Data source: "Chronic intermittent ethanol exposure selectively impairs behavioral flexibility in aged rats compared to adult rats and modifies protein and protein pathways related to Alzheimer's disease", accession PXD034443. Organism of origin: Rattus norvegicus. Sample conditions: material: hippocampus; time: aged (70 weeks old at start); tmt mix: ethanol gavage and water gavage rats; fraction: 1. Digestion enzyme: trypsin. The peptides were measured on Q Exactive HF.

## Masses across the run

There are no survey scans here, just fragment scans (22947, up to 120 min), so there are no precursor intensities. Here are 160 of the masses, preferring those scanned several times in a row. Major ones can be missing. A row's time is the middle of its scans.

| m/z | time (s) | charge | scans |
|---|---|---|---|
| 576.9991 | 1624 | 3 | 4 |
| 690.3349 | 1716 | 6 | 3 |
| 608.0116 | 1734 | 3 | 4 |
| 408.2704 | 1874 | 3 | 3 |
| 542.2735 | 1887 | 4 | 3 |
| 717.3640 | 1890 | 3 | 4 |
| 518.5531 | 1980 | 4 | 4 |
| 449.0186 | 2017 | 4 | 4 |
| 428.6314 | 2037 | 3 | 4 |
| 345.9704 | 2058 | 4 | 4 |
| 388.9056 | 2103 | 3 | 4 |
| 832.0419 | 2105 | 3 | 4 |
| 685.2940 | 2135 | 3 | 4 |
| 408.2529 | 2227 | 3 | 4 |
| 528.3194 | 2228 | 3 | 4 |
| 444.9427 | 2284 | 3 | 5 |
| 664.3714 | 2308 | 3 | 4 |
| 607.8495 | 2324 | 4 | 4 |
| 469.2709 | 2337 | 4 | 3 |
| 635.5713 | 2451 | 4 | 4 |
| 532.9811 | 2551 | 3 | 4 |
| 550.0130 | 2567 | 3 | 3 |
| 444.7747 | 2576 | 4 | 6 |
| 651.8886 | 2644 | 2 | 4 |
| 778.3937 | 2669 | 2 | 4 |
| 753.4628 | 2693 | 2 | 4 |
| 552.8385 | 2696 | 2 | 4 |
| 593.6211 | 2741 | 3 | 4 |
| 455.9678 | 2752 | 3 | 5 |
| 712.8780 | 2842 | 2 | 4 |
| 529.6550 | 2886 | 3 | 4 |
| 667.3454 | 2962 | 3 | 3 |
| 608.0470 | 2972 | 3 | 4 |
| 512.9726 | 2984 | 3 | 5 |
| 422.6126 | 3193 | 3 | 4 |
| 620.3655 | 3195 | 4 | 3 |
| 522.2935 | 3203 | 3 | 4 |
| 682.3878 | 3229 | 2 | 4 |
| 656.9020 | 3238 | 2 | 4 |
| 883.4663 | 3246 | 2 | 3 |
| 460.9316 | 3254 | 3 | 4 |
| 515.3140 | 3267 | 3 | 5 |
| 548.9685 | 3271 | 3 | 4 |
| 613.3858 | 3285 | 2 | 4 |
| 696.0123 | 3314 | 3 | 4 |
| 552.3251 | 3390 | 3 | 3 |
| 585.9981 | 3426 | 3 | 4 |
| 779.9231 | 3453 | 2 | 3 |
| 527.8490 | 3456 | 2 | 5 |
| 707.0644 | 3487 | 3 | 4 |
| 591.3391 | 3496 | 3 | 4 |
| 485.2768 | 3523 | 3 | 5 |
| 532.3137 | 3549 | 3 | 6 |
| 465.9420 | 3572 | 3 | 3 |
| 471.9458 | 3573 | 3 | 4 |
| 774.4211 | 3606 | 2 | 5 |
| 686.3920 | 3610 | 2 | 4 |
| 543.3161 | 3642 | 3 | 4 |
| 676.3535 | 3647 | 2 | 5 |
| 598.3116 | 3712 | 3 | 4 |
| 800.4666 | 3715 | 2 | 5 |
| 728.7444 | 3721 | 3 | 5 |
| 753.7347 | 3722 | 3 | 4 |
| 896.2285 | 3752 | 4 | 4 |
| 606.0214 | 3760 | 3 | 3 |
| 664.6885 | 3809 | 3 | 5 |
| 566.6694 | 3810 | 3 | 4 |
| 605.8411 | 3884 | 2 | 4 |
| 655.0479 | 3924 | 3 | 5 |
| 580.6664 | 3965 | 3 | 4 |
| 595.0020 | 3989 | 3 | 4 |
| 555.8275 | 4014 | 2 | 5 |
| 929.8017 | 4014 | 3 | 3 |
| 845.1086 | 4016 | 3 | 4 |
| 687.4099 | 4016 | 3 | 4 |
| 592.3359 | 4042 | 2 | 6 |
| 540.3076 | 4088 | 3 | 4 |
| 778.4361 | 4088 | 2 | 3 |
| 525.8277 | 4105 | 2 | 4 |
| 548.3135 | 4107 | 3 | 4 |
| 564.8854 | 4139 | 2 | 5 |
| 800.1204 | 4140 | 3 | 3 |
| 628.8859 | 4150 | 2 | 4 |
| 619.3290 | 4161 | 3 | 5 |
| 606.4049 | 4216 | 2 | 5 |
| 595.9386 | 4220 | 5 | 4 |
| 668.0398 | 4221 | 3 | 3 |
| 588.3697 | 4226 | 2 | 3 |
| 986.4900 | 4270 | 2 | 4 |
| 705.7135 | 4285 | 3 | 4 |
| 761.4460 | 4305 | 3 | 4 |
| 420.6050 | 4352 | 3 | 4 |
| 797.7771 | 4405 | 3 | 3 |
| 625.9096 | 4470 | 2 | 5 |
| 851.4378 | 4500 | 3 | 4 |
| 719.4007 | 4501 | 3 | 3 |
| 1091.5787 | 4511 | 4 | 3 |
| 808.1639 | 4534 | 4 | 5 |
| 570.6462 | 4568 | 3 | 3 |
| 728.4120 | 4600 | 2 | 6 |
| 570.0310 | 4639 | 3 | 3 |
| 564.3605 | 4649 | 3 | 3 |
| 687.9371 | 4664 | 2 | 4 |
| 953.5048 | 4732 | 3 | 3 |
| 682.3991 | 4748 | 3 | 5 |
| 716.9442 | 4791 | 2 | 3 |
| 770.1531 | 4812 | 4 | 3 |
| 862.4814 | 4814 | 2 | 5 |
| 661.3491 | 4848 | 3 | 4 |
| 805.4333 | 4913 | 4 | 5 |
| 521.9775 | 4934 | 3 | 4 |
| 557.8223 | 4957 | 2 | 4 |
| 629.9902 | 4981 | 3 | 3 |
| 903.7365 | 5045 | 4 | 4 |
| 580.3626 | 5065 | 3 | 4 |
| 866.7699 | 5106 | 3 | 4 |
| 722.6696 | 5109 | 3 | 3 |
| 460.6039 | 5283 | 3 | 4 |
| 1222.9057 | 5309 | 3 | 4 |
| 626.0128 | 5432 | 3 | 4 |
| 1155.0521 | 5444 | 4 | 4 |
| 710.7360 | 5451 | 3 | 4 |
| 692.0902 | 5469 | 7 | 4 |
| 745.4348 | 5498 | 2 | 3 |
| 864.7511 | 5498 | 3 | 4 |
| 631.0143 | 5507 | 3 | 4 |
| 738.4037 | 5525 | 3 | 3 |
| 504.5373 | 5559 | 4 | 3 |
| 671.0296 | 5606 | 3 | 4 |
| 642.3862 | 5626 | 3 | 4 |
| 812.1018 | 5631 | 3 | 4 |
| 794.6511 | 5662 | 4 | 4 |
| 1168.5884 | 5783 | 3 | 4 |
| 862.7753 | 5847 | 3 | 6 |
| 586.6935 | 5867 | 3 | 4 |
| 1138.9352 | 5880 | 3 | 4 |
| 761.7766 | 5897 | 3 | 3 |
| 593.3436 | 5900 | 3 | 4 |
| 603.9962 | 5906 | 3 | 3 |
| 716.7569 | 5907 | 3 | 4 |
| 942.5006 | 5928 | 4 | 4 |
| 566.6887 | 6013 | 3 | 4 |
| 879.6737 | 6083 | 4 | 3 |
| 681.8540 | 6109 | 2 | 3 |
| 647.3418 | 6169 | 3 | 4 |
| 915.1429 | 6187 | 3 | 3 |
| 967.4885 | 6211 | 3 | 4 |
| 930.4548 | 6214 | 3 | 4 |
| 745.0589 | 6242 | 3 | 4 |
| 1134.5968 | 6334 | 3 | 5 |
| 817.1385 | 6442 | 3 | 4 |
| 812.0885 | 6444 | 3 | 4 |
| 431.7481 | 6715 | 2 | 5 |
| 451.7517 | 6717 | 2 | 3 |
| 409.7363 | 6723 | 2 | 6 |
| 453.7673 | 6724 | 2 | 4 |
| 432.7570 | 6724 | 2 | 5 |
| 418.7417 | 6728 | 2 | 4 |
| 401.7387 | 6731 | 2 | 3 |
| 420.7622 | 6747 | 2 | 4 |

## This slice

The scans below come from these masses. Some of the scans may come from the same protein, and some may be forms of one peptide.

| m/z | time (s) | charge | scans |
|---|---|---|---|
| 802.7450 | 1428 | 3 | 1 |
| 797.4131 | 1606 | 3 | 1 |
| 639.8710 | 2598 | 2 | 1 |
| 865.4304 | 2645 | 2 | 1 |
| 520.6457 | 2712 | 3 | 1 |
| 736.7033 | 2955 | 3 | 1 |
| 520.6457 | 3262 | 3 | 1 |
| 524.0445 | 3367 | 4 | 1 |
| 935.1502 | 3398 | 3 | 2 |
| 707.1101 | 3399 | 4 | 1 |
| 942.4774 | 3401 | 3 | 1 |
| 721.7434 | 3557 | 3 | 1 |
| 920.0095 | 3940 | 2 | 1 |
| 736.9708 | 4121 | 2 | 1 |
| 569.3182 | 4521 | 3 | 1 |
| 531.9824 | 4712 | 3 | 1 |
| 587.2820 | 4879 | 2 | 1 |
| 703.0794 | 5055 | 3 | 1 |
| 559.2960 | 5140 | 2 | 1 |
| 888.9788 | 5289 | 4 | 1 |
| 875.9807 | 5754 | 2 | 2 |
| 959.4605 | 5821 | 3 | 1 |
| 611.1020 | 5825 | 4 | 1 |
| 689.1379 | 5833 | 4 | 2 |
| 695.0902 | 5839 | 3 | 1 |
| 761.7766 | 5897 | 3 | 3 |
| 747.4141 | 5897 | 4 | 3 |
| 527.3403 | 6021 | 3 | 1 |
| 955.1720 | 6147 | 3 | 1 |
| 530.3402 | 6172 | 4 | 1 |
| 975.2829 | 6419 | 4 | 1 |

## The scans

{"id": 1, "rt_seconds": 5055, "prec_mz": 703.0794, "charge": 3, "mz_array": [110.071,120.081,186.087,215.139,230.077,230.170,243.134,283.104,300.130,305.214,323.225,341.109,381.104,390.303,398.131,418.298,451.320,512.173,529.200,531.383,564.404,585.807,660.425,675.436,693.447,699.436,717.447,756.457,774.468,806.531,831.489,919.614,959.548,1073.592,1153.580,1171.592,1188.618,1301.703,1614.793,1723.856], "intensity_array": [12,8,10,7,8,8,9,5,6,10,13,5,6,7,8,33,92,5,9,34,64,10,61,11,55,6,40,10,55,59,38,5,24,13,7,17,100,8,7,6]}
What each peak is: 451.32 = y1+ +K[+304.2071]; 564.40 = y2+ +I; 693.45 = y3+ +E; 806.53 = y4+ +L; 919.61 = y5+ +I; 418.30 = b1+ +[+304.2071]-I; 531.38 = b2+ +L; 660.43 = b3+ +E; 717.45 = b4+ +G; 774.47 = b5+ +G; 831.49 = b6+ +G; 959.55 = b7+ +Q; 1073.59 = b8+ +N; 1188.62 = b9+ +D; 1301.70 = b10+ +I; 675.44 = y3-H2O+; 699.44 = b4-H2O+; 756.46 = b5-H2O+; 1171.59 = b9-NH3+; 390.30 = a1+; 186.09 = int. GQ; 215.14 = int. LE-CO; 230.08 = int. ND; 243.13 = int. LE; 300.13 = int. GQN; 305.21 = tag ion
Putative peptide: [+304.2071]-ILEGGGQNDILEIK[+304.2071], probability 99%
Protein: P-type phospholipid transporter (Abca1, A0A8I5ZLK5)

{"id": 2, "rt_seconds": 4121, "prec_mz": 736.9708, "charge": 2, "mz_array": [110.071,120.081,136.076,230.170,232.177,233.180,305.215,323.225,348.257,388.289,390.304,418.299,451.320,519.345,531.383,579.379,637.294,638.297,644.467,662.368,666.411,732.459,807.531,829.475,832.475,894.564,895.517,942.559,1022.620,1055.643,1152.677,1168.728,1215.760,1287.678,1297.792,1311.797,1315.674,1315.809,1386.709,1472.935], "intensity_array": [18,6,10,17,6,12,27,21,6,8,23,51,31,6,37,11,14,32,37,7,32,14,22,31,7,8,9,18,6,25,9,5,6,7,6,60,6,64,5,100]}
What each peak is: 451.32 = y1+ +K[+304.2071]; 579.38 = y2+ +Q; 666.41 = y3+ +S; 829.48 = y4+ +Y; 942.56 = y5+ +L; 1055.64 = y6+ +L; 418.30 = b1+ +[+304.2071]-I; 531.38 = b2+ +L; 644.47 = b3+ +L; 807.53 = b4+ +Y; 894.56 = b5+ +S; 1022.62 = b6+ +Q; 390.30 = a1+; 1472.94 = precursor+; 136.08 = imm Y; 305.22 = tag ion
Putative peptide: [+304.2071]-ILLYSQK[+304.2071], probability 99%
Protein: P-type phospholipid transporter (Abca1, A0A8I5ZLK5)

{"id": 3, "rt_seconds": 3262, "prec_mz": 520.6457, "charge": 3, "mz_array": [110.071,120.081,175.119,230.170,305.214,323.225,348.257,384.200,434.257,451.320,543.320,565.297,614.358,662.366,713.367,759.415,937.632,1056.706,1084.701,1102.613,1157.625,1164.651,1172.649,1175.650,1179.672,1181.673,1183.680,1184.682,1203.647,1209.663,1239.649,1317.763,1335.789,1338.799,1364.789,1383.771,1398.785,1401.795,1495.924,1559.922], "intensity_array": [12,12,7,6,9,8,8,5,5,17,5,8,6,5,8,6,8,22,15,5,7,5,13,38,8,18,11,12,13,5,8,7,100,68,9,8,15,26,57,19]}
What each peak is: 175.12 = y1+ +R; 937.63 = b3+ +[+304.2071]-K[+304.2071]LS; 1084.70 = b4+ +F; 759.42 = y7-CH4SO+; 1056.71 = a4+; 1559.92 = precursor+; 120.08 = imm F; 305.21 = tag ion
Putative peptide: [+304.2071]-K[+304.2071]LSFPM[+15.9949]GR, probability 90%
Protein: Synaptojanin-1 (Synj1, Q62910)

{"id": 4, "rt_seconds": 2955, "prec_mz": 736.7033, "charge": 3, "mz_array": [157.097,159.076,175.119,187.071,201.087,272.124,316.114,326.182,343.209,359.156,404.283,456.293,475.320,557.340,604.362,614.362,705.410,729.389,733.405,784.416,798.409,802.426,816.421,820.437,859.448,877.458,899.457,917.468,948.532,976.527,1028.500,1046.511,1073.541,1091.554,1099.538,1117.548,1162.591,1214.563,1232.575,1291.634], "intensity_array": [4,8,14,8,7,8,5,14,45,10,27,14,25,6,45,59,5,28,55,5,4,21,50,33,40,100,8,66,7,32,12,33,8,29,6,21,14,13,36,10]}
What each peak is: 175.12 = y1+ +R; 343.21 = y3+ +PA; 456.29 = y4+ +L; 557.34 = y5+ +T; 614.36 = y6+ +G; 729.39 = y7+ +D; 816.42 = y8+ +S; 917.47 = y9+ +T; 1046.51 = y10+ +E; 1117.55 = y11+ +A; 1232.58 = y12+ +D; 404.28 = b1+ +[+304.2071]-V; 475.32 = b2+ +A; 604.36 = b3+ +E; 733.41 = b4+ +E; 820.44 = b5+ +S; 877.46 = b6+ +G; 976.53 = b7+ +V; 1091.55 = b8+ +D; 1162.59 = b9+ +A; 1291.63 = b10+ +E; 326.18 = y3-NH3+; 798.41 = y8-H2O+; 899.46 = y9-H2O+; 1028.50 = y10-H2O+; 1099.54 = y11-H2O+; 1214.56 = y12-H2O+; 802.43 = b5-H2O+; 859.45 = b6-H2O+; 1073.54 = b8-H2O+; 705.41 = a4+; 948.53 = a7+; 157.10 = int. GV; 159.08 = int. GT; 187.07 = int. DA; 201.09 = int. AE; 272.12 = int. GVD; 316.11 = int. DAE; 359.16 = int. SGVD
Putative peptide: [+304.2071]-VAEESGVDAETSDGTLPAR, probability 99%
Protein: P-type phospholipid transporter (Abca1, A0A8I5ZLK5)

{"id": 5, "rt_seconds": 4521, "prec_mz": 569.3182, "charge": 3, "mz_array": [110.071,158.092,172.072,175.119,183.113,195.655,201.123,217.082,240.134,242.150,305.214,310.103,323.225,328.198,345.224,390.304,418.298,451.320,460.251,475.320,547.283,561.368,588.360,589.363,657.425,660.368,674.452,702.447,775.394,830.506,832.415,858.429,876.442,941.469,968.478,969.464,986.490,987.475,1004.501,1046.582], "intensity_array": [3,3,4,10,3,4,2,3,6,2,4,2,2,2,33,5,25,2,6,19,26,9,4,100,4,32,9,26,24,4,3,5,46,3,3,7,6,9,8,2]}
What each peak is: 175.12 = y1+ +R; 345.22 = y3+ +GL; 460.25 = y4+ +D; 547.28 = y5+ +S; 660.37 = y6+ +L; 775.39 = y7+ +D; 876.44 = y8+ +T; 1004.50 = y9+ +Q; 418.30 = b1+ +[+304.2071]-I; 475.32 = b2+ +G; 589.36 = b3+ +N; 702.45 = b4+ +L; 830.51 = b5+ +Q; 1046.58 = b7+ +TD; 158.09 = y1-NH3+; 328.20 = y3-NH3+; 858.43 = y8-H2O+; 986.49 = y9-H2O+; 987.48 = y9-NH3+; 390.30 = a1+; 561.37 = a3+; 674.45 = a4+; 172.07 = int. GN; 183.11 = int. LS-H2O; 201.12 = int. LS; 217.08 = int. TD; 242.15 = int. LQ; 305.21 = tag ion
Putative peptide: [+304.2071]-IGNLQTDLSDGLR, probability 99%
Protein: Filamin B (Flnb, A0A0G2JXT8)

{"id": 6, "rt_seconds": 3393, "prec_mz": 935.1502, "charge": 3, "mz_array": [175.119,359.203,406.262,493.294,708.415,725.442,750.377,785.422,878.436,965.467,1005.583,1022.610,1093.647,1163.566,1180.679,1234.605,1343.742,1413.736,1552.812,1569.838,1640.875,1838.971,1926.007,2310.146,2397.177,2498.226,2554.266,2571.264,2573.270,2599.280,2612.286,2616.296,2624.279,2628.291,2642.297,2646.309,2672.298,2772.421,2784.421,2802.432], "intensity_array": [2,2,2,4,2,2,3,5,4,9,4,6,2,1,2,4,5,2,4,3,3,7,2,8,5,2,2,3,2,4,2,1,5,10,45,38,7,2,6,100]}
What each peak is: 175.12 = y1+ +R; 359.20 = y3+ +PS; 725.44 = y6+ +PIR; 1022.61 = y9+ +PSL; 1093.65 = y10+ +A; 1180.68 = y11+ +S; 1343.74 = y12+ +Y; 1569.84 = y14+ +PE; 785.42 = y14++; 1640.88 = y15+ +A; 1838.97 = y17+ +PT; 1926.01 = y18+ +S; 406.26 = b1+ +[+304.2071]-T; 493.29 = b2+ +S; 750.38 = b4+ +PC[+57.0215]; 878.44 = b5+ +Q; 965.47 = b6+ +S; 1163.57 = b8+ +PT; 1234.61 = b9+ +A; 708.42 = y6-NH3+; 1005.58 = y9-NH3+; 1552.81 = y14-NH3+; 2612.29 = b22-NH3+
Putative peptide: [+304.2071]-TSPC[+57.0215]QSPTAPEYSAPSLPIRPSR, probability 99%
Protein: Synaptojanin-1 (Synj1, Q62910)

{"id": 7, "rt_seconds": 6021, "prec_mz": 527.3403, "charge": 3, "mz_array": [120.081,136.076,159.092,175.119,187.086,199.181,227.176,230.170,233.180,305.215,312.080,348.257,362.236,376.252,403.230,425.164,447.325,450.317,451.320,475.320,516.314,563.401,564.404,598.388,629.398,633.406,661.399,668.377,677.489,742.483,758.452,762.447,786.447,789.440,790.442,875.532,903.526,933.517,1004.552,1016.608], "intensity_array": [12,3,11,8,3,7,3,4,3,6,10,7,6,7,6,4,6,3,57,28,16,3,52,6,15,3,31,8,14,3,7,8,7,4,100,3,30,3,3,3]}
What each peak is: 451.32 = y1+ +K[+304.2071]; 564.40 = y2+ +L; 677.49 = y3+ +L; 362.24 = b1+ +[+304.2071]-G; 475.32 = b2+ +I; 661.40 = b3+ +W; 790.44 = b4+ +E; 903.53 = b5+ +L; 1016.61 = b6+ +L; 447.33 = a2+; 633.41 = a3+; 762.45 = a4+; 875.53 = a5+; 199.18 = int. LL-CO; 227.18 = int. LL; 159.09 = imm W; 305.22 = tag ion
Putative peptide: [+304.2071]-GIWELLLK[+304.2071], probability 99%
Protein: P-type phospholipid transporter (Abca1, A0A8I5ZLK5)

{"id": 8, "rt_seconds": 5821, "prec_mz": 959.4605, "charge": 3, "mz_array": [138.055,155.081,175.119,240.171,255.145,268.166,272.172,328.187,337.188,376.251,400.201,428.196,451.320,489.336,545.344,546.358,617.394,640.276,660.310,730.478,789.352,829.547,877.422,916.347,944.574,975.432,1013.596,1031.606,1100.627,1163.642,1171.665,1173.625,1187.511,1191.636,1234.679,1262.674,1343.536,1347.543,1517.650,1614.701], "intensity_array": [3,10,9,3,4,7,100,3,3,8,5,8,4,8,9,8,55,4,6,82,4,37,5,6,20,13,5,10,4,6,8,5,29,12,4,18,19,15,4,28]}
What each peak is: 175.12 = y1+ +R; 272.17 = y2+ +P; 660.31 = y5+ +SWD; 789.35 = y6+ +E; 975.43 = y7+ +W; 1187.51 = y9+ +PD; 1347.54 = y10+ +C[+57.0215]; 1517.65 = y12+ +GL; 1614.70 = y13+ +P; 376.25 = b1+ +[+304.2071]-A; 489.34 = b2+ +L; 546.36 = b3+ +G; 617.39 = b4+ +A; 730.48 = b5+ +L; 829.55 = b6+ +V; 944.57 = b7+ +D; 1031.61 = b8+ +S; 1191.64 = b9+ +C[+57.0215]; 1262.67 = b10+ +A; 255.15 = y2-NH3+; 1013.60 = b8-H2O+; 1173.63 = b9-H2O+; 1163.64 = a9+; 1234.68 = a10+; 155.08 = int. PG; 268.17 = int. PGL; 328.19 = int. LVD; 428.20 = int. PGLC[+57.0215]; 640.28 = int. PGLC[+57.0215]PD
Putative peptide: [+304.2071]-ALGALVDSC[+57.0215]APGLC[+57.0215]PDWESWDPR, probability 99%
Protein: Filamin B (Flnb, A0A0G2JXT8)

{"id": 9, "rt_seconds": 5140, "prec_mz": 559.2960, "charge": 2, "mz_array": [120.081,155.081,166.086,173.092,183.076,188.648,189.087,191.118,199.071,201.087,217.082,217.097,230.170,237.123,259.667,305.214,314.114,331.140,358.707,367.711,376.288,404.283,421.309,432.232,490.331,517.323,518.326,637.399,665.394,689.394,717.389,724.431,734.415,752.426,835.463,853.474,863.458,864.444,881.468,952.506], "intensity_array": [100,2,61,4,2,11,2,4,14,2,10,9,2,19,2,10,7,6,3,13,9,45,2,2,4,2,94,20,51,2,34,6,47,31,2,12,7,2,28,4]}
What each peak is: 166.09 = y1+ +F; 237.12 = y2+ +A; 404.28 = b1+ +[+304.2071]-V; 518.33 = b2+ +N; 665.39 = b3+ +F; 752.43 = b4+ +S; 881.47 = b5+ +E; 952.51 = b6+ +A; 734.42 = b4-H2O+; 863.46 = b5-H2O+; 864.44 = b5-NH3+; 376.29 = a1+; 490.33 = a2+; 637.40 = a3+; 724.43 = a4+; 853.47 = a5+; 173.09 = int. EA-CO; 183.08 = int. EA-H2O; 189.09 = int. SE-CO; 199.07 = int. SE-H2O; 201.09 = int. EA; 217.08 = int. SE; 120.08 = imm F; 305.21 = tag ion
Putative peptide: [+304.2071]-VNFSEAF, probability 99%
Protein: V-type proton ATPase subunit C 1 (Atp6v1c1, Q5FVI6) (or a close relative)

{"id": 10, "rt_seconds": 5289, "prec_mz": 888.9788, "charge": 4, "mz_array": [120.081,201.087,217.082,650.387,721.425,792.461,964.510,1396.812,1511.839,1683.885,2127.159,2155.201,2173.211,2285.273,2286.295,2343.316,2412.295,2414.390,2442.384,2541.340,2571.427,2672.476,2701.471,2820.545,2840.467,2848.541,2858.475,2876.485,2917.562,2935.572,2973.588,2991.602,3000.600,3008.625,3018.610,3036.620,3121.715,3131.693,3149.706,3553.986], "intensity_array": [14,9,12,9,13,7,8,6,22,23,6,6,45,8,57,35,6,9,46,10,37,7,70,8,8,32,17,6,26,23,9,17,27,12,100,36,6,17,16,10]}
What each peak is: 650.39 = b3+ +[+304.2071]-TLM; 721.43 = b4+ +A; 792.46 = b5+ +A; 964.51 = b7+ +GD; 1396.81 = b8+ +K[+304.2071]; 1511.84 = b9+ +D; 1683.89 = b11+ +GD; 2173.21 = b13+ +GK[+304.2071]; 2286.30 = b14+ +I; 2343.32 = b15+ +G; 2442.38 = b16+ +V; 2571.43 = b17+ +E; 217.08 = y2-H2O+; 2155.20 = b13-H2O+; 2917.56 = b20-NH3+; 3018.61 = b21-NH3+; 3131.69 = b22-NH3+; 2414.39 = a16+; 201.09 = int. AE; 120.08 = imm F
Putative peptide: [+304.2071]-TLMAAGDK[+304.2071]DGDGK[+304.2071]IGVEEFSTLVAES, probability 90%
Protein: Parvalbumin alpha (Pvalb, P02625)

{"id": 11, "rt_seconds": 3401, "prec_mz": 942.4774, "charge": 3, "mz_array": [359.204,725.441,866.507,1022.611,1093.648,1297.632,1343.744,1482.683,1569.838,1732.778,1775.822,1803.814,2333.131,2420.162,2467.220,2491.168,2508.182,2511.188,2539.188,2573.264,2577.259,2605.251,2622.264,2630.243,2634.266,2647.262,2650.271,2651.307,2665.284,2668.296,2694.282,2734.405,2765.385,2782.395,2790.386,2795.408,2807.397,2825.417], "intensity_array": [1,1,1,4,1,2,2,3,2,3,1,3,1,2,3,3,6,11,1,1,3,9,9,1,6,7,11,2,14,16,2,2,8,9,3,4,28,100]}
What each peak is: 359.20 = y3+ +PSR; 725.44 = y6+ +PIR; 1022.61 = y9+ +PSL; 1093.65 = y10+ +A; 1343.74 = y12+ +YS; 2333.13 = y21+; 2420.16 = y22+ +S; 1482.68 = b11+; 1732.78 = b13+ +YS; 1803.81 = b14+ +A; 2467.22 = b20+; 2651.31 = b22+ +PS; 2634.27 = b22-NH3+; 1775.82 = a14+; 2825.42 = precursor+
Putative peptide: [+304.2071]-TSPC[+57.0215]QSPTAPEYSAPSLPIRPSR plus a sodium ion in place of a proton (+21.982 Da), site not determined, probability 40%
Protein: Synaptojanin-1 (Synj1, Q62910), if the peptide is right

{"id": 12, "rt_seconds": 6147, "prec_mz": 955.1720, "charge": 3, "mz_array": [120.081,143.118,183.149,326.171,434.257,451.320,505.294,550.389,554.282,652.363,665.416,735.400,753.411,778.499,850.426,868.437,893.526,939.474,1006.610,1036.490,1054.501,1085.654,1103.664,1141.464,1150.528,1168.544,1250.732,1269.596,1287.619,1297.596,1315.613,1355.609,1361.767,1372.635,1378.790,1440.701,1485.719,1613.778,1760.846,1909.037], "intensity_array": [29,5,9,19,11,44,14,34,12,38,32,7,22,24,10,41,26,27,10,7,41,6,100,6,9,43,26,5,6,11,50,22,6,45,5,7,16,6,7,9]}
What each peak is: 451.32 = y1+ +K[+304.2071]; 550.39 = y2+ +V; 665.42 = y3+ +D; 778.50 = y4+ +L; 893.53 = y5+ +D; 1006.61 = y6+ +L; 1103.66 = y7+ +P; 1250.73 = y8+ +F; 1378.79 = y9+ +Q; 434.26 = b1+ +[+304.2071]-E; 505.29 = b2+ +A; 652.36 = b3+ +F; 753.41 = b4+ +T; 868.44 = b5+ +D; 939.47 = b6+ +A; 1054.50 = b7+ +D; 1168.54 = b8+ +N; 1315.61 = b9+ +F; 1372.64 = b10+ +G; 1485.72 = b11+ +I; 1613.78 = b12+ +Q; 1760.85 = b13+ +F; 1085.65 = y7-H2O+; 1361.77 = y9-NH3+; 735.40 = b4-H2O+; 850.43 = b5-H2O+; 1036.49 = b7-H2O+; 1150.53 = b8-H2O+; 1297.60 = b9-H2O+; 1355.61 = b10-NH3+; 1287.62 = a9+; 326.17 = int. PLD; 554.28 = int. PLDLD; 120.08 = imm F
Putative peptide: [+304.2071]-EAFTDADNFGIQFPLDLDVK[+304.2071], probability 99%
Protein: Phospholipid scramblase 1 (Plscr1, P58195)

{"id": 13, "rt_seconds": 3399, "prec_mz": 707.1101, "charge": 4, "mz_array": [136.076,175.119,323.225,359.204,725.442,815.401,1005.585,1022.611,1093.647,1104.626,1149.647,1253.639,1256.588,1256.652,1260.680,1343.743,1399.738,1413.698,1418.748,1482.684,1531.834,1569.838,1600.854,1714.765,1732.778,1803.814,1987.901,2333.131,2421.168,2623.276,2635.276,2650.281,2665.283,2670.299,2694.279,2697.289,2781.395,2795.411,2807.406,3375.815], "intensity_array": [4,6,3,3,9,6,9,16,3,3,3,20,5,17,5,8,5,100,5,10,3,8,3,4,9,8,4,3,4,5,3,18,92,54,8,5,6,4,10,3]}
What each peak is: none
Putative peptide: no reliable match

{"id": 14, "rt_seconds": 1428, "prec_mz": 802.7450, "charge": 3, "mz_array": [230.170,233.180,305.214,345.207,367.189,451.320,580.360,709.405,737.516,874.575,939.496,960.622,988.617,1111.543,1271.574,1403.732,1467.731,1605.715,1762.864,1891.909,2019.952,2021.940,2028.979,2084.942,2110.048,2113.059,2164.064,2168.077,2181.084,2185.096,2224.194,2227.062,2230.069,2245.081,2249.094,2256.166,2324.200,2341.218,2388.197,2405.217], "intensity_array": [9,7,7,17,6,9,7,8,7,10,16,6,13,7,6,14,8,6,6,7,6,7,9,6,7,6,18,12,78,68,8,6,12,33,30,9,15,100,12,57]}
What each peak is: 451.32 = y1+ +K[+304.2071]; 580.36 = y2+ +E; 709.41 = y3+ +E; 939.50 = y5+ +TE; 1111.54 = y7+ +GD; 1271.57 = y8+ +C[+57.0215]; 737.52 = b1+ +[+304.2071]-K[+304.2071]; 874.58 = b2+ +H; 988.62 = b3+ +N; 1467.73 = b7+; 1605.72 = y11-CH4SO+; 1403.73 = b7-CH4SO+; 1762.86 = b10-CH4SO+; 1891.91 = b11-CH4SO+; 960.62 = a3+; 305.21 = tag ion
Putative peptide: [+304.2071]-K[+304.2071]HNM[+15.9949]C[+57.0215]GDTEEEK[+304.2071], probability 90%
Protein: Glutathione S-transferase Mu 5 (Gstm5, Q9Z1B2)

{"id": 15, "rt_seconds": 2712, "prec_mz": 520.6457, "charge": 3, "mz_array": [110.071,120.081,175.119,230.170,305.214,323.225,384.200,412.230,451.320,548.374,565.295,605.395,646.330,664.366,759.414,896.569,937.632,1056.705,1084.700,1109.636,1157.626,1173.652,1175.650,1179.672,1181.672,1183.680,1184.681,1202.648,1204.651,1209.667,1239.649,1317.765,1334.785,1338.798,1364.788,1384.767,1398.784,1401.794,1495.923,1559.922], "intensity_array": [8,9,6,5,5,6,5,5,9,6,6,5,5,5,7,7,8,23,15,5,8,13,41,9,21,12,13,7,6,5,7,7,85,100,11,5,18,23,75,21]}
The same precursor as scan 3, but 9 min earlier. The peaks in common include that scan's b3+, b4+ and y1+.
What each peak is: 175.12 = y1+ +R; 937.63 = b3+ +[+304.2071]-K[+304.2071]LS; 1084.70 = b4+ +F; 412.23 = y4-CH4SO+; 646.33 = y6-CH4SO+; 759.41 = y7-CH4SO+; 1056.71 = a4+; 1559.92 = precursor+; 120.08 = imm F; 305.21 = tag ion
Putative peptide: [+304.2071]-K[+304.2071]LSFPM[+15.9949]GR, probability 90%
Protein: Synaptojanin-1 (Synj1, Q62910)

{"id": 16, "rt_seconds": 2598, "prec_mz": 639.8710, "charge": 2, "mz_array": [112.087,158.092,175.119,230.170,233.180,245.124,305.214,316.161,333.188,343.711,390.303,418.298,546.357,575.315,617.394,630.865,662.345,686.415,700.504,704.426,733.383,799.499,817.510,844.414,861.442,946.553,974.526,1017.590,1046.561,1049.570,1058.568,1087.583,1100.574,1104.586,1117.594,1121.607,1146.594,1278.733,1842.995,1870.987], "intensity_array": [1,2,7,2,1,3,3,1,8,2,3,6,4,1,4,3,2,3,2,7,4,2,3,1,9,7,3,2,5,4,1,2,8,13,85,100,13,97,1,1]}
What each peak is: 175.12 = y1+ +R; 333.19 = y3+ +AS; 575.32 = y5+ +IE; 662.35 = y6+ +S; 733.38 = y7+ +A; 861.44 = y8+ +Q; 418.30 = b1+ +[+304.2071]-L; 546.36 = b2+ +Q; 617.39 = b3+ +A; 704.43 = b4+ +S; 817.51 = b5+ +I; 946.55 = b6+ +E; 1017.59 = b7+ +A; 158.09 = y1-NH3+; 245.12 = y2-NH3+; 316.16 = y3-NH3+; 844.41 = y8-NH3+; 686.42 = b4-H2O+; 799.50 = b5-H2O+; 390.30 = a1+; 630.87 = precursor-H2O++; 1278.73 = precursor+; 112.09 = imm R-NH3; 305.21 = tag ion
Putative peptide: [+304.2071]-LQASIEASR, probability 99%
Protein: Inverted formin 2 (Inf2, A0ABK0LVR6)

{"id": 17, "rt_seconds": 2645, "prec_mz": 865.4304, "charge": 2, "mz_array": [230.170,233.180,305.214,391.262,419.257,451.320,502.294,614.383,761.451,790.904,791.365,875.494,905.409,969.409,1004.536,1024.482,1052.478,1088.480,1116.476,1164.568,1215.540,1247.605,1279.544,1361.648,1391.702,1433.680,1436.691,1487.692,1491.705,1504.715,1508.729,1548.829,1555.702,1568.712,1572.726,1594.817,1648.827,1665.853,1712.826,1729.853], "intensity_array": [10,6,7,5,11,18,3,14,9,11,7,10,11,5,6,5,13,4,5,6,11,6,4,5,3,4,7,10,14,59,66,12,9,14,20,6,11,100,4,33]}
What each peak is: 451.32 = y1+ +K[+304.2071]; 614.38 = y2+ +Y; 761.45 = y3+ +F; 875.49 = y4+ +N; 1004.54 = y5+ +E; 1164.57 = y6+ +C[+57.0215]; 419.26 = b1+ +[+304.2071]-N; 969.41 = b5+; 1116.48 = b6+ +F; 1279.54 = b7+ +Y; 1247.61 = y7-CH4SO+; 502.29 = b2-CH4SO+; 791.37 = b4-CH4SO+; 905.41 = b5-CH4SO+; 1052.48 = b6-CH4SO+; 1215.54 = b7-CH4SO+; 391.26 = a1+; 1088.48 = a6+; 1729.85 = precursor+; 305.21 = tag ion
Putative peptide: [+304.2071]-NM[+15.9949]C[+57.0215]ENFYK[+304.2071], probability 99%
Protein: Synaptojanin-1 (Synj1, Q62910)

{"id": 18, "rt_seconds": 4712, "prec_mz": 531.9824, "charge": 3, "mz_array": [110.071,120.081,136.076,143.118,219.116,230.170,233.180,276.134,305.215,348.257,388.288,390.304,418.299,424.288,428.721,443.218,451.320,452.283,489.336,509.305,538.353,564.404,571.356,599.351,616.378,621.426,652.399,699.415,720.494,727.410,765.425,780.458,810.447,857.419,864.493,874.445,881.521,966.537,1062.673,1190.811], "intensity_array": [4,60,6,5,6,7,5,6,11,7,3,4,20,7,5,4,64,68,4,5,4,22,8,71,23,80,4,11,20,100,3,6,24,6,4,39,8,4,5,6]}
What each peak is: 451.32 = y1+ +K[+304.2071]; 564.40 = y2+ +L; 621.43 = y3+ +G; 720.49 = y4+ +V; 452.28 = b1+ +[+304.2071]-F; 599.35 = b2+ +F; 727.41 = b3+ +Q; 874.45 = b4+ +M[+15.9949]; 810.45 = b4-CH4SO+; 857.42 = b4-NH3+; 966.54 = b6-CH4SO+; 424.29 = a1+; 571.36 = a2+; 699.42 = a3+; 276.13 = int. FQ; 120.08 = imm F; 305.22 = tag ion
Putative peptide: [+304.2071]-FFQM[+15.9949]VGLK[+304.2071], probability 99%
Protein: Parvalbumin alpha (Pvalb, P02625)

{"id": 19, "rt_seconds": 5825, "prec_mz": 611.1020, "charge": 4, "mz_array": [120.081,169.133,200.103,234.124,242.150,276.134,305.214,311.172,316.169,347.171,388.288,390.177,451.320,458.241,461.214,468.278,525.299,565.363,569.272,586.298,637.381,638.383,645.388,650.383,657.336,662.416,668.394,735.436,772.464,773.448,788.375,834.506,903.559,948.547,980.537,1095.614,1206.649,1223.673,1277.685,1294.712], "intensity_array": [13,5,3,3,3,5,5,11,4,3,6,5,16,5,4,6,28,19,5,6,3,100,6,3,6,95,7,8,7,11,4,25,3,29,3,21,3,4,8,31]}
What each peak is: 451.32 = y1+ +K[+304.2071]; 565.36 = y2+ +N; 662.42 = y3+ +P; 903.56 = y5+ +LQ; 468.28 = b1+ +[+304.2071]-Y; 525.30 = b2+ +G; 638.38 = b3+ +L; 735.44 = b4+ +P; 834.51 = b5+ +V; 948.55 = b6+ +N; 1095.61 = b7+ +F; 1223.67 = b8+ +Q; 1294.71 = b9+ +A; 645.39 = y3-NH3+; 772.46 = y4-H2O+; 773.45 = y4-NH3+; 1206.65 = b8-NH3+; 1277.69 = b9-NH3+; 200.10 = int. QA; 242.15 = int. LQ; 276.13 = int. FQ; 311.17 = int. PVN; 316.17 = int. AML; 347.17 = int. FQA; 390.18 = int. NFQ; 458.24 = int. PVNF; 461.21 = int. NFQA; 586.30 = int. PVNFQ; 657.34 = int. PVNFQA; 120.08 = imm F; 305.21 = tag ion
Putative peptide: [+304.2071]-YGLPVNFQAMLLQPNK[+304.2071], probability 99%
Protein: V-type proton ATPase subunit C 1 (Atp6v1c1, Q5FVI6)

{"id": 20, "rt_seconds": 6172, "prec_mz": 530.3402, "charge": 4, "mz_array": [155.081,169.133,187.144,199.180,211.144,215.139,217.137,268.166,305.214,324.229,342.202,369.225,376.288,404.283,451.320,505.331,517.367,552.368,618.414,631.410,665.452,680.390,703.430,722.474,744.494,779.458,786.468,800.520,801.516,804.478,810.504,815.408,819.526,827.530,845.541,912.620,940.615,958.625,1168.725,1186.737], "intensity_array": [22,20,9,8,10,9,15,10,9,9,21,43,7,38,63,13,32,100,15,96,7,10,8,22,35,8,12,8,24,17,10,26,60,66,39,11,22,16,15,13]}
What each peak is: 451.32 = y1+ +K[+304.2071]; 680.39 = y3+ +DN; 779.46 = y4+ +V; 505.33 = b2+ +[+304.2071]-SI; 618.41 = b3+ +L; 800.52 = b5-H2O+; 305.21 = tag ion
Putative peptide: [+304.2071]-SILLSVPLLVVDNK[+304.2071], probability 90%
Protein: Coatomer subunit alpha (Copa, G3V6T1)

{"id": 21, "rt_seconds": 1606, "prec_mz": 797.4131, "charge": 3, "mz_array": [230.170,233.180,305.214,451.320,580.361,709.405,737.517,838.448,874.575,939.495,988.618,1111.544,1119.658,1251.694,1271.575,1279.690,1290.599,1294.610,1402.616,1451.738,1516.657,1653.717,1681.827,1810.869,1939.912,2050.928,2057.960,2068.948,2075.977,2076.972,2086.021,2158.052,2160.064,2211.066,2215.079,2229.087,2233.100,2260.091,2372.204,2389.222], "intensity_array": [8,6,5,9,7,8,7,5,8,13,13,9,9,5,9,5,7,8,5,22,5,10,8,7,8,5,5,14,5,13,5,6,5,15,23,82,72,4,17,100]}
Relative to scan 14, this peptide measures about 16.00 Da lighter. Recurring here: scan 14's b2+, b3+, y1+, y2+, y3+, y5+, y7+ and y8+. Moved by the same mass: that scan's b7+ to 1451.74.
What each peak is: 451.32 = y1+ +K[+304.2071]; 580.36 = y2+ +E; 709.41 = y3+ +E; 838.45 = y4+ +E; 939.50 = y5+ +T; 1111.54 = y7+ +GD; 1271.58 = y8+ +C[+57.0215]; 1402.62 = y9+ +M; 1516.66 = y10+ +N; 1653.72 = y11+ +H; 737.52 = b1+ +[+304.2071]-K[+304.2071]; 874.58 = b2+ +H; 988.62 = b3+ +N; 1119.66 = b4+ +M; 1279.69 = b5+ +C[+57.0215]; 1451.74 = b7+ +GD; 1681.83 = b9+ +TE; 1810.87 = b10+ +E; 1939.91 = b11+ +E; 1251.69 = a5+; 305.21 = tag ion
Putative peptide: [+304.2071]-K[+304.2071]HNMC[+57.0215]GDTEEEK[+304.2071], probability 99%
Protein: Glutathione S-transferase Mu 5 (Gstm5, Q9Z1B2)

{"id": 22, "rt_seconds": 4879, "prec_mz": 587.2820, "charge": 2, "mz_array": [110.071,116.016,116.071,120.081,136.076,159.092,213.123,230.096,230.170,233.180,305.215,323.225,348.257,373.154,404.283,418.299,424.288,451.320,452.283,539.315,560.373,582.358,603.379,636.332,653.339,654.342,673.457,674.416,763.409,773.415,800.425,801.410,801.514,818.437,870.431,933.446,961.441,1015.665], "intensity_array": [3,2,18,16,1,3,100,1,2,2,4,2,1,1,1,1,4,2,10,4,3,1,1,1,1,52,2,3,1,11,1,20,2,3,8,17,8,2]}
What each peak is: 116.07 = y1+ +P; 213.12 = y2+ +P; 373.15 = y3+ +C[+57.0215]; 452.28 = b1+ +[+304.2071]-F; 539.32 = b2+ +S; 654.34 = b3+ +D; 801.41 = b4+ +F; 961.44 = b5+ +C[+57.0215]; 636.33 = b3-H2O+; 424.29 = a1+; 773.42 = a4+; 933.45 = a5+; 120.08 = imm F; 305.22 = tag ion
Putative peptide: [+304.2071]-FSDFC[+57.0215]PP, probability 99%
Protein: Cyclin-dependent kinase 5 (Cdk5, Q03114)

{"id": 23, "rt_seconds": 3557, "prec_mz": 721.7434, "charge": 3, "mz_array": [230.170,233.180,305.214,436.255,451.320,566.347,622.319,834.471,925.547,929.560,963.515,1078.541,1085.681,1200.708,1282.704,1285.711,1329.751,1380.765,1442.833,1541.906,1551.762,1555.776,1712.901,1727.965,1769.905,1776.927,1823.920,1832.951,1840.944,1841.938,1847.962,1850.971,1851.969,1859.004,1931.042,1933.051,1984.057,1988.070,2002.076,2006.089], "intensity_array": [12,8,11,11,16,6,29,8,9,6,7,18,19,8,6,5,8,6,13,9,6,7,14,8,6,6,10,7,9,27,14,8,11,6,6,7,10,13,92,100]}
What each peak is: 451.32 = y1+ +K[+304.2071]; 566.35 = y2+ +D; 1085.68 = y4+ +SK[+304.2071]; 1200.71 = y5+ +D; 1329.75 = y6+ +E; 1442.83 = y7+ +L; 1541.91 = y8+ +V; 1727.97 = y10+ +AD; 436.26 = b1+ +[+304.2071]-M; 622.32 = b3+ +AD; 834.47 = b5+ +VL; 963.52 = b6+ +E; 1078.54 = b7+ +D; 1712.90 = b10+ +SK[+304.2071]D; 305.21 = tag ion
Putative peptide: [+304.2071]-MADVLEDSK[+304.2071]DK[+304.2071], probability 99%
Protein: V-type proton ATPase subunit C 1 (Atp6v1c1, Q5FVI6)

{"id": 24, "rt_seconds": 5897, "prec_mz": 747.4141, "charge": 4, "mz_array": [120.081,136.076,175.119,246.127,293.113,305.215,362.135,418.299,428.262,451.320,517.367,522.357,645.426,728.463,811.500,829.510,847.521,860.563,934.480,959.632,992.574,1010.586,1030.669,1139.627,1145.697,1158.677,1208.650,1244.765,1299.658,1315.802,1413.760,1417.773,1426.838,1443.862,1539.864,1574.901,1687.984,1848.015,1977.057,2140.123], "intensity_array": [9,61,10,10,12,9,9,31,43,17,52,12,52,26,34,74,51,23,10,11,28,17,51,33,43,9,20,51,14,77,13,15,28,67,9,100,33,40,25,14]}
What each peak is: 175.12 = y1+ +R; 428.26 = y4+ +PGV; 860.56 = y5+ +K[+304.2071]; 959.63 = y6+ +V; 1030.67 = y7+ +A; 1145.70 = y8+ +D; 1244.77 = y9+ +V; 1315.80 = y10+ +A; 1443.86 = y11+ +Q; 1574.90 = y12+ +M; 1687.98 = y13+ +L; 1848.02 = y14+ +C[+57.0215]; 1977.06 = y15+ +E; 2140.12 = y16+ +Y; 418.30 = b1+ +[+304.2071]-L; 517.37 = b2+ +V; 645.43 = b3+ +Q; 847.52 = b5+ +TT; 1010.59 = b6+ +Y; 1139.63 = b7+ +E; 1299.66 = b8+ +C[+57.0215]; 1426.84 = y11-NH3+; 728.46 = b4-H2O+; 829.51 = b5-H2O+; 992.57 = b6-H2O+; 293.11 = int. YE; 136.08 = imm Y; 305.22 = tag ion
Putative peptide: [+304.2071]-LVQTTYEC[+57.0215]LMQAVDAVK[+304.2071]PGVR, probability 99%
Protein: Methionine aminopeptidase (Metap1, D3ZE72)

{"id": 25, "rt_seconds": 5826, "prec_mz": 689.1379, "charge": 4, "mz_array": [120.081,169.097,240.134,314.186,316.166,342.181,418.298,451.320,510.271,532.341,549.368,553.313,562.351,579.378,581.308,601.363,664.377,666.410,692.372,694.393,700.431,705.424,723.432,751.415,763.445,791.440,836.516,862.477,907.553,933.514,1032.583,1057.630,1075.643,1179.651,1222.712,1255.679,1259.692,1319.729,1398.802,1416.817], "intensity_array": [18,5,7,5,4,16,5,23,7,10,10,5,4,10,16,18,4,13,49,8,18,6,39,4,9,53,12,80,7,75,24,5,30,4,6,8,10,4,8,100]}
What each peak is: 451.32 = y1+ +K[+304.2071]; 579.38 = y2+ +Q; 666.41 = y3+ +S; 723.43 = y4+ +G; 836.52 = y5+ +I; 907.55 = y6+ +A; 1075.64 = y8+ +PA; 1222.71 = y9+ +F; 1416.82 = y11+ +PP; 418.30 = b1+ +[+304.2071]-I; 532.34 = b2+ +N; 692.37 = b3+ +C[+57.0215]; 791.44 = b4+ +V; 862.48 = b5+ +A; 933.51 = b6+ +A; 1032.58 = b7+ +V; 1179.65 = b8+ +F; 562.35 = y2-NH3+; 705.42 = y4-H2O+; 1057.63 = y8-H2O+; 1398.80 = y11-H2O+; 664.38 = a3+; 763.45 = a4+; 169.10 = int. AP; 240.13 = int. PAA; 316.17 = int. FPA; 342.18 = int. PPF; 510.27 = int. PPFPA; 581.31 = int. PPFPAA; 120.08 = imm F
Putative peptide: [+304.2071]-INC[+57.0215]VAAVFSAPPFPAAIGSQK[+304.2071], probability 99%
Protein: Pleckstrin and Sec7 domain containing 3 (Psd3, D4A404)

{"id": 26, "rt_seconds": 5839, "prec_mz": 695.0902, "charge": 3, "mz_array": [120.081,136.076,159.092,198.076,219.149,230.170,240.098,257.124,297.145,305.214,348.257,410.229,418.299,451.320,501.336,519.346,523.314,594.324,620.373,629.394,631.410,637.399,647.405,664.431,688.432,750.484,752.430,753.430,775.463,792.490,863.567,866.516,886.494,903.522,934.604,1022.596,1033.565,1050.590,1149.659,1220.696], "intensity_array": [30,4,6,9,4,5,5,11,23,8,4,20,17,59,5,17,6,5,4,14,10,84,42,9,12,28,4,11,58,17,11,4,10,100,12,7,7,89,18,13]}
What each peak is: 451.32 = y1+ +K[+304.2071]; 637.40 = y2+ +W; 750.48 = y3+ +L; 863.57 = y4+ +L; 934.60 = y5+ +A; 418.30 = b1+ +[+304.2071]-L; 519.35 = b2+ +T; 647.41 = b3+ +Q; 775.46 = b4+ +Q; 903.52 = b5+ +Q; 1050.59 = b6+ +F; 1149.66 = b7+ +V; 1220.70 = b8+ +A; 620.37 = y2-NH3+; 501.34 = b2-H2O+; 629.39 = b3-H2O+; 886.49 = b5-NH3+; 1033.57 = b6-NH3+; 1022.60 = a6+; 257.12 = int. QQ; 120.08 = imm F; 159.09 = imm W; 305.21 = tag ion
Putative peptide: [+304.2071]-LTQQQFVALLWK[+304.2071], probability 99%
Protein: P-type phospholipid transporter (Abca1, A0A8I5ZLK5)

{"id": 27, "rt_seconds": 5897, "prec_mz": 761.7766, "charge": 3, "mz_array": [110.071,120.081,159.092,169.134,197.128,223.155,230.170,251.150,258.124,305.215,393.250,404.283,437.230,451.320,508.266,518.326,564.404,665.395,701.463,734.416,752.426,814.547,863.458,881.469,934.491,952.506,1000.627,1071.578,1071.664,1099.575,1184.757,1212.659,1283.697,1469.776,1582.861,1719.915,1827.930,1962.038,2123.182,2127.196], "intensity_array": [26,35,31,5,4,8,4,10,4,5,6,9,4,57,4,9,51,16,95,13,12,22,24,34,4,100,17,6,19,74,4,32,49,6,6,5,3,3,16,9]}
Relative to scan 9, this peptide measures about 1165.73 Da heavier. The peaks in common include that scan's b1+, b2+, b3+, b4+, b5+ and b6+.
What each peak is: 451.32 = y1+ +K[+304.2071]; 564.40 = y2+ +I; 701.46 = y3+ +H; 814.55 = y4+ +I; 1000.63 = y5+ +W; 1071.66 = y6+ +A; 1184.76 = y7+ +I; 404.28 = b1+ +[+304.2071]-V; 518.33 = b2+ +N; 665.40 = b3+ +F; 752.43 = b4+ +S; 881.47 = b5+ +E; 952.51 = b6+ +A; 1099.58 = b7+ +F; 1212.66 = b8+ +I; 1283.70 = b9+ +A; 1469.78 = b10+ +W; 1582.86 = b11+ +I; 1719.92 = b12+ +H; 734.42 = b4-H2O+; 863.46 = b5-H2O+; 934.49 = b6-H2O+; 1071.58 = a7+; 223.16 = int. IH-CO; 251.15 = int. IH; 258.12 = int. AW; 437.23 = int. WIH; 508.27 = int. AWIH; 110.07 = imm H; 120.08 = imm F; 159.09 = imm W; 305.22 = tag ion
Putative peptide: [+304.2071]-VNFSEAFIAWIHIK[+304.2071], probability 99%
Protein: V-type proton ATPase subunit C 1 (Atp6v1c1, Q5FVI6) (or a close relative)

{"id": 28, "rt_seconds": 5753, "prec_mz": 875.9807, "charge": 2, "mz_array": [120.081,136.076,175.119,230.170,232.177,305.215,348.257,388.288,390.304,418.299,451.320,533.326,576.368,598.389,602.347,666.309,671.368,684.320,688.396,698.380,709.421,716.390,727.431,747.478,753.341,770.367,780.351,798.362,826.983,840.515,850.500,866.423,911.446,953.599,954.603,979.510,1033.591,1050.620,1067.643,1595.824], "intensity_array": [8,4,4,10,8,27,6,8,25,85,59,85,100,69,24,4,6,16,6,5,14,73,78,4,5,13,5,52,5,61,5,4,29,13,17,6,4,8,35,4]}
What each peak is: 451.32 = y1+ +K[+304.2071]; 598.39 = y2+ +F; 727.43 = y3+ +E; 840.52 = y4+ +L; 953.60 = y5+ +L; 1067.64 = y6+ +N; 418.30 = b1+ +[+304.2071]-I; 533.33 = b2+ +D; 684.32 = b3+ +C[+47.9847]; 798.36 = b4+ +N; 911.45 = b5+ +L; 709.42 = y3-H2O+; 1050.62 = y6-NH3+; 666.31 = b3-H2O+; 780.35 = b4-H2O+; 390.30 = a1+; 770.37 = a4+; 120.08 = imm F; 305.22 = tag ion
Putative peptide: [+304.2071]-IDC[+47.9847]NLLEFK[+304.2071], probability 90%
Protein: V-type proton ATPase subunit C 1 (Atp6v1c1, Q5FVI6)

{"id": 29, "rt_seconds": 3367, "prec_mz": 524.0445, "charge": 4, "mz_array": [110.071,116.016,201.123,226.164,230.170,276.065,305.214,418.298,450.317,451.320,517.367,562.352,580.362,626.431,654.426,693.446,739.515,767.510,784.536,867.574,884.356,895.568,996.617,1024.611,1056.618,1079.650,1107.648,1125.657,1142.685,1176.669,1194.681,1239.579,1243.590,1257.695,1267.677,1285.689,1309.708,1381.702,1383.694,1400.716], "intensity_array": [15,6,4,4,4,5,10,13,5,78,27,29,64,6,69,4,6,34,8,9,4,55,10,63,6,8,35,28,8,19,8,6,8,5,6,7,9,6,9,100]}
What each peak is: 451.32 = y1+ +K[+304.2071]; 226.16 = y1++; 580.36 = y2+ +E; 693.45 = y3+ +L; 418.30 = b1+ +[+304.2071]-I; 517.37 = b2+ +V; 654.43 = b3+ +H; 767.51 = b4+ +L; 895.57 = b5+ +Q; 1024.61 = b6+ +E; 1125.66 = b7+ +T; 1285.69 = b8+ +C[+57.0215]; 1400.72 = b9+ +D; 562.35 = y2-H2O+; 1107.65 = b7-H2O+; 1267.68 = b8-H2O+; 1383.69 = b9-NH3+; 626.43 = a3+; 739.52 = a4+; 867.57 = a5+; 996.62 = a6+; 1257.70 = a8+; 276.07 = int. C[+57.0215]D; 110.07 = imm H; 305.21 = tag ion
Putative peptide: [+304.2071]-IVHLQETC[+57.0215]DLEK[+304.2071], probability 99%
Protein: Neurolysin, mitochondrial (Nln, P42676)

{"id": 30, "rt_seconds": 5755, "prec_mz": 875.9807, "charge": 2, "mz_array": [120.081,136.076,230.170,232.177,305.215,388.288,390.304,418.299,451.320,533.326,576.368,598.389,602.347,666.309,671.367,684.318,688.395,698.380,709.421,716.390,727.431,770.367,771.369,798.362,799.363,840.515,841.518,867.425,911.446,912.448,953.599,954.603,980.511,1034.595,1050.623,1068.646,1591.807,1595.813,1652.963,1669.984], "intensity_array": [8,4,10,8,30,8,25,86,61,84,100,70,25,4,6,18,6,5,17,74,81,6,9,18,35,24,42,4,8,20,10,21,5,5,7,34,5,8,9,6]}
Same precursor as scan 28 and at about the same time. The peaks in common include that scan's b3+, b4+, b5+, y1+, y2+, y3+, y4+ and y5+.
What each peak is: 451.32 = y1+ +K[+304.2071]; 598.39 = y2+ +F; 727.43 = y3+ +E; 840.52 = y4+ +L; 953.60 = y5+ +L; 418.30 = b1+ +[+304.2071]-I; 533.33 = b2+ +D; 684.32 = b3+ +C[+47.9847]; 798.36 = b4+ +N; 911.45 = b5+ +L; 709.42 = y3-H2O+; 1050.62 = y6-NH3+; 666.31 = b3-H2O+; 390.30 = a1+; 770.37 = a4+; 120.08 = imm F; 305.22 = tag ion
Putative peptide: [+304.2071]-IDC[+47.9847]NLLEFK[+304.2071], probability 90%
Protein: V-type proton ATPase subunit C 1 (Atp6v1c1, Q5FVI6)

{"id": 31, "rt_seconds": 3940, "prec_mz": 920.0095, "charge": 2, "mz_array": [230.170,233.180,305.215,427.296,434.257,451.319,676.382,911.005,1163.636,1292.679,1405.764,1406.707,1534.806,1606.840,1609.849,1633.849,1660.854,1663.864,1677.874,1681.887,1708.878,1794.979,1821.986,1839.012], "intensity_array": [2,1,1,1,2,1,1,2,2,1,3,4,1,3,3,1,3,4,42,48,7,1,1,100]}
What each peak is: none
Putative peptide: unknown

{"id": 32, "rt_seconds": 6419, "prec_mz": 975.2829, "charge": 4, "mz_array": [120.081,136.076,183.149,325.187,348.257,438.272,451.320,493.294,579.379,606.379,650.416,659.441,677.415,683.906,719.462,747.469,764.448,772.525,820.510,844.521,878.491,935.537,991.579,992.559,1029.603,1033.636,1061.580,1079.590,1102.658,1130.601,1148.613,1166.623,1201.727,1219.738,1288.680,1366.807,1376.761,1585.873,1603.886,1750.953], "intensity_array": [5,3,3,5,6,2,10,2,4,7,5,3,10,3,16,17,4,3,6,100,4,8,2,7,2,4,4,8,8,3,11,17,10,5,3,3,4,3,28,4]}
What each peak is: 451.32 = y1+ +K[+304.2071]; 579.38 = y2+ +Q; 650.42 = y3+ +A; 747.47 = y4+ +P; 844.52 = y5+ +P; 1029.60 = y7+ +GQ; 1288.68 = y10+ +GSD; 493.29 = b2+ +[+304.2071]-ST; 606.38 = b3+ +L; 719.46 = b4+ +I; 820.51 = b5+ +T; 935.54 = b6+ +D; 992.56 = b7+ +G; 1079.59 = b8+ +S; 1166.62 = b9+ +S; 1376.76 = b11+ +PI; 1603.89 = b13+ +NL; 1750.95 = b14+ +F; 1061.58 = b8-H2O+; 1148.61 = b9-H2O+; 1585.87 = b13-H2O+; 325.19 = int. PIN; 438.27 = int. PINL; 120.08 = imm F
Putative peptide: [+304.2071]-STLITDGSSPINLFSTAFGLLGLGSDGQPPAQK[+304.2071], probability 99%
Protein: Major vault protein (Mvp, Q62667)
Apparently also in the isolation window: [+304.2071]-LGLALNFSVFYYEILNSPEK[+304.2071] (3+, m/z 975.88): 659.44 = b4+; 677.42 = y3+; 764.45 = y4+; 772.53 = b5+; 878.49 = y5+; 991.58 = y6+; 1033.64 = b7+; 1219.74 = b9+; 1366.81 = b10+

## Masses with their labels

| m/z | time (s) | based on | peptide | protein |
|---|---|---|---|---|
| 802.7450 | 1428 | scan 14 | [+304.2071]-K[+304.2071]HNM[+15.9949]C[+57.0215]GDTEEEK[+304.2071] | Gstm5 |
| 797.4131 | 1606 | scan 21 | [+304.2071]-K[+304.2071]HNMC[+57.0215]GDTEEEK[+304.2071] | Gstm5 |
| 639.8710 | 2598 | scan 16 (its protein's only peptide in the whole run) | [+304.2071]-LQASIEASR | Inf2 (rests on one peptide) |
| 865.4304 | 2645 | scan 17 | [+304.2071]-NM[+15.9949]C[+57.0215]ENFYK[+304.2071] | Synj1 |
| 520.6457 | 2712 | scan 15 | [+304.2071]-K[+304.2071]LSFPM[+15.9949]GR | Synj1 |
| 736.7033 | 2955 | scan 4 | [+304.2071]-VAEESGVDAETSDGTLPAR | Abca1 |
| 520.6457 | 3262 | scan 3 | [+304.2071]-K[+304.2071]LSFPM[+15.9949]GR | Synj1 |
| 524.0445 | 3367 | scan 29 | [+304.2071]-IVHLQETC[+57.0215]DLEK[+304.2071] | Nln |
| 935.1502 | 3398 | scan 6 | [+304.2071]-TSPC[+57.0215]QSPTAPEYSAPSLPIRPSR | Synj1 |
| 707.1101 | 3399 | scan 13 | no label | - |
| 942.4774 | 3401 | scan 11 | [+304.2071]-TSPC[+57.0215]QSPTAPEYSAPSLPIRPSR, carrying a sodium ion in place of a proton (+21.982 Da) at an undetermined site (only a guess) | Synj1, if the peptide is right |
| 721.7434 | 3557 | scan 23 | [+304.2071]-MADVLEDSK[+304.2071]DK[+304.2071] | Atp6v1c1 |
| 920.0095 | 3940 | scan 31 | no label | - |
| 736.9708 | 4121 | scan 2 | [+304.2071]-ILLYSQK[+304.2071] | Abca1 |
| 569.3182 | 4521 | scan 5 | [+304.2071]-IGNLQTDLSDGLR | Flnb |
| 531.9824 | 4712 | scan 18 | [+304.2071]-FFQM[+15.9949]VGLK[+304.2071] | Pvalb |
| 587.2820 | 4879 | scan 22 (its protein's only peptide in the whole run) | [+304.2071]-FSDFC[+57.0215]PP | Cdk5 (rests on one peptide) |
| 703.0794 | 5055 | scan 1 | [+304.2071]-ILEGGGQNDILEIK[+304.2071] | Abca1 |
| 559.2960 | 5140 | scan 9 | [+304.2071]-VNFSEAF | Atp6v1c1 (or a close relative) |
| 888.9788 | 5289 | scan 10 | [+304.2071]-TLMAAGDK[+304.2071]DGDGK[+304.2071]IGVEEFSTLVAES | Pvalb |
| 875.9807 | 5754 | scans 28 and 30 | [+304.2071]-IDC[+47.9847]NLLEFK[+304.2071] | Atp6v1c1 |
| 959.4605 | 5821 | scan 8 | [+304.2071]-ALGALVDSC[+57.0215]APGLC[+57.0215]PDWESWDPR | Flnb |
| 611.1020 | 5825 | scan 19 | [+304.2071]-YGLPVNFQAMLLQPNK[+304.2071] | Atp6v1c1 |
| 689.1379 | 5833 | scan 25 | [+304.2071]-INC[+57.0215]VAAVFSAPPFPAAIGSQK[+304.2071] | Psd3 |
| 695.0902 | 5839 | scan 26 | [+304.2071]-LTQQQFVALLWK[+304.2071] | Abca1 |
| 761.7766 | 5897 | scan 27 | [+304.2071]-VNFSEAFIAWIHIK[+304.2071] | Atp6v1c1 (or a close relative) |
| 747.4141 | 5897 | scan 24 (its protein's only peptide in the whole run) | [+304.2071]-LVQTTYEC[+57.0215]LMQAVDAVK[+304.2071]PGVR | Metap1 (rests on one peptide) |
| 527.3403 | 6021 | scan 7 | [+304.2071]-GIWELLLK[+304.2071] | Abca1 |
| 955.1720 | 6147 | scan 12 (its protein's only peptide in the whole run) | [+304.2071]-EAFTDADNFGIQFPLDLDVK[+304.2071] | Plscr1 (rests on one peptide) |
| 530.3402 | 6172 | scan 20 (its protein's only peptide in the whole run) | [+304.2071]-SILLSVPLLVVDNK[+304.2071] | Copa (rests on one peptide) |
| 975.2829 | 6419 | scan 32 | [+304.2071]-STLITDGSSPINLFSTAFGLLGLGSDGQPPAQK[+304.2071] | Mvp |

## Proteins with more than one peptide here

- Scans 1, 2, 4, 7 and 26: 5 peptides of P-type phospholipid transporter (Abca1, A0A8I5ZLK5). These scans cover residues 112-118, 1070-1077, 1253-1271, 1326-1337 and 1904-1917 of its 2263 residues.
- Scans 3, 6, 15 and 17: 3 peptides of Synaptojanin-1 (Synj1, Q62910). These scans cover residues 519-526, 710-717 and 1048-1070 of its 1574 residues. Scan 11 may belong here too.
- Scans 5 and 8: 2 peptides of Filamin B (Flnb, A0A0G2JXT8). These scans cover residues 37-49 and 170-192 of its 2602 residues.
- Scans 9, 19, 23, 27, 28 and 30: 5 peptides of V-type proton ATPase subunit C 1 (Atp6v1c1, Q5FVI6). These scans cover residues 76-86, 285-298, 310-325 and 374-382 of its 382 residues. 2 of the peptides could also come from a close relative.
- Scans 10 and 18: 2 peptides of Parvalbumin alpha (Pvalb, P02625). These scans cover residues 30-37 and 85-110 of its 110 residues.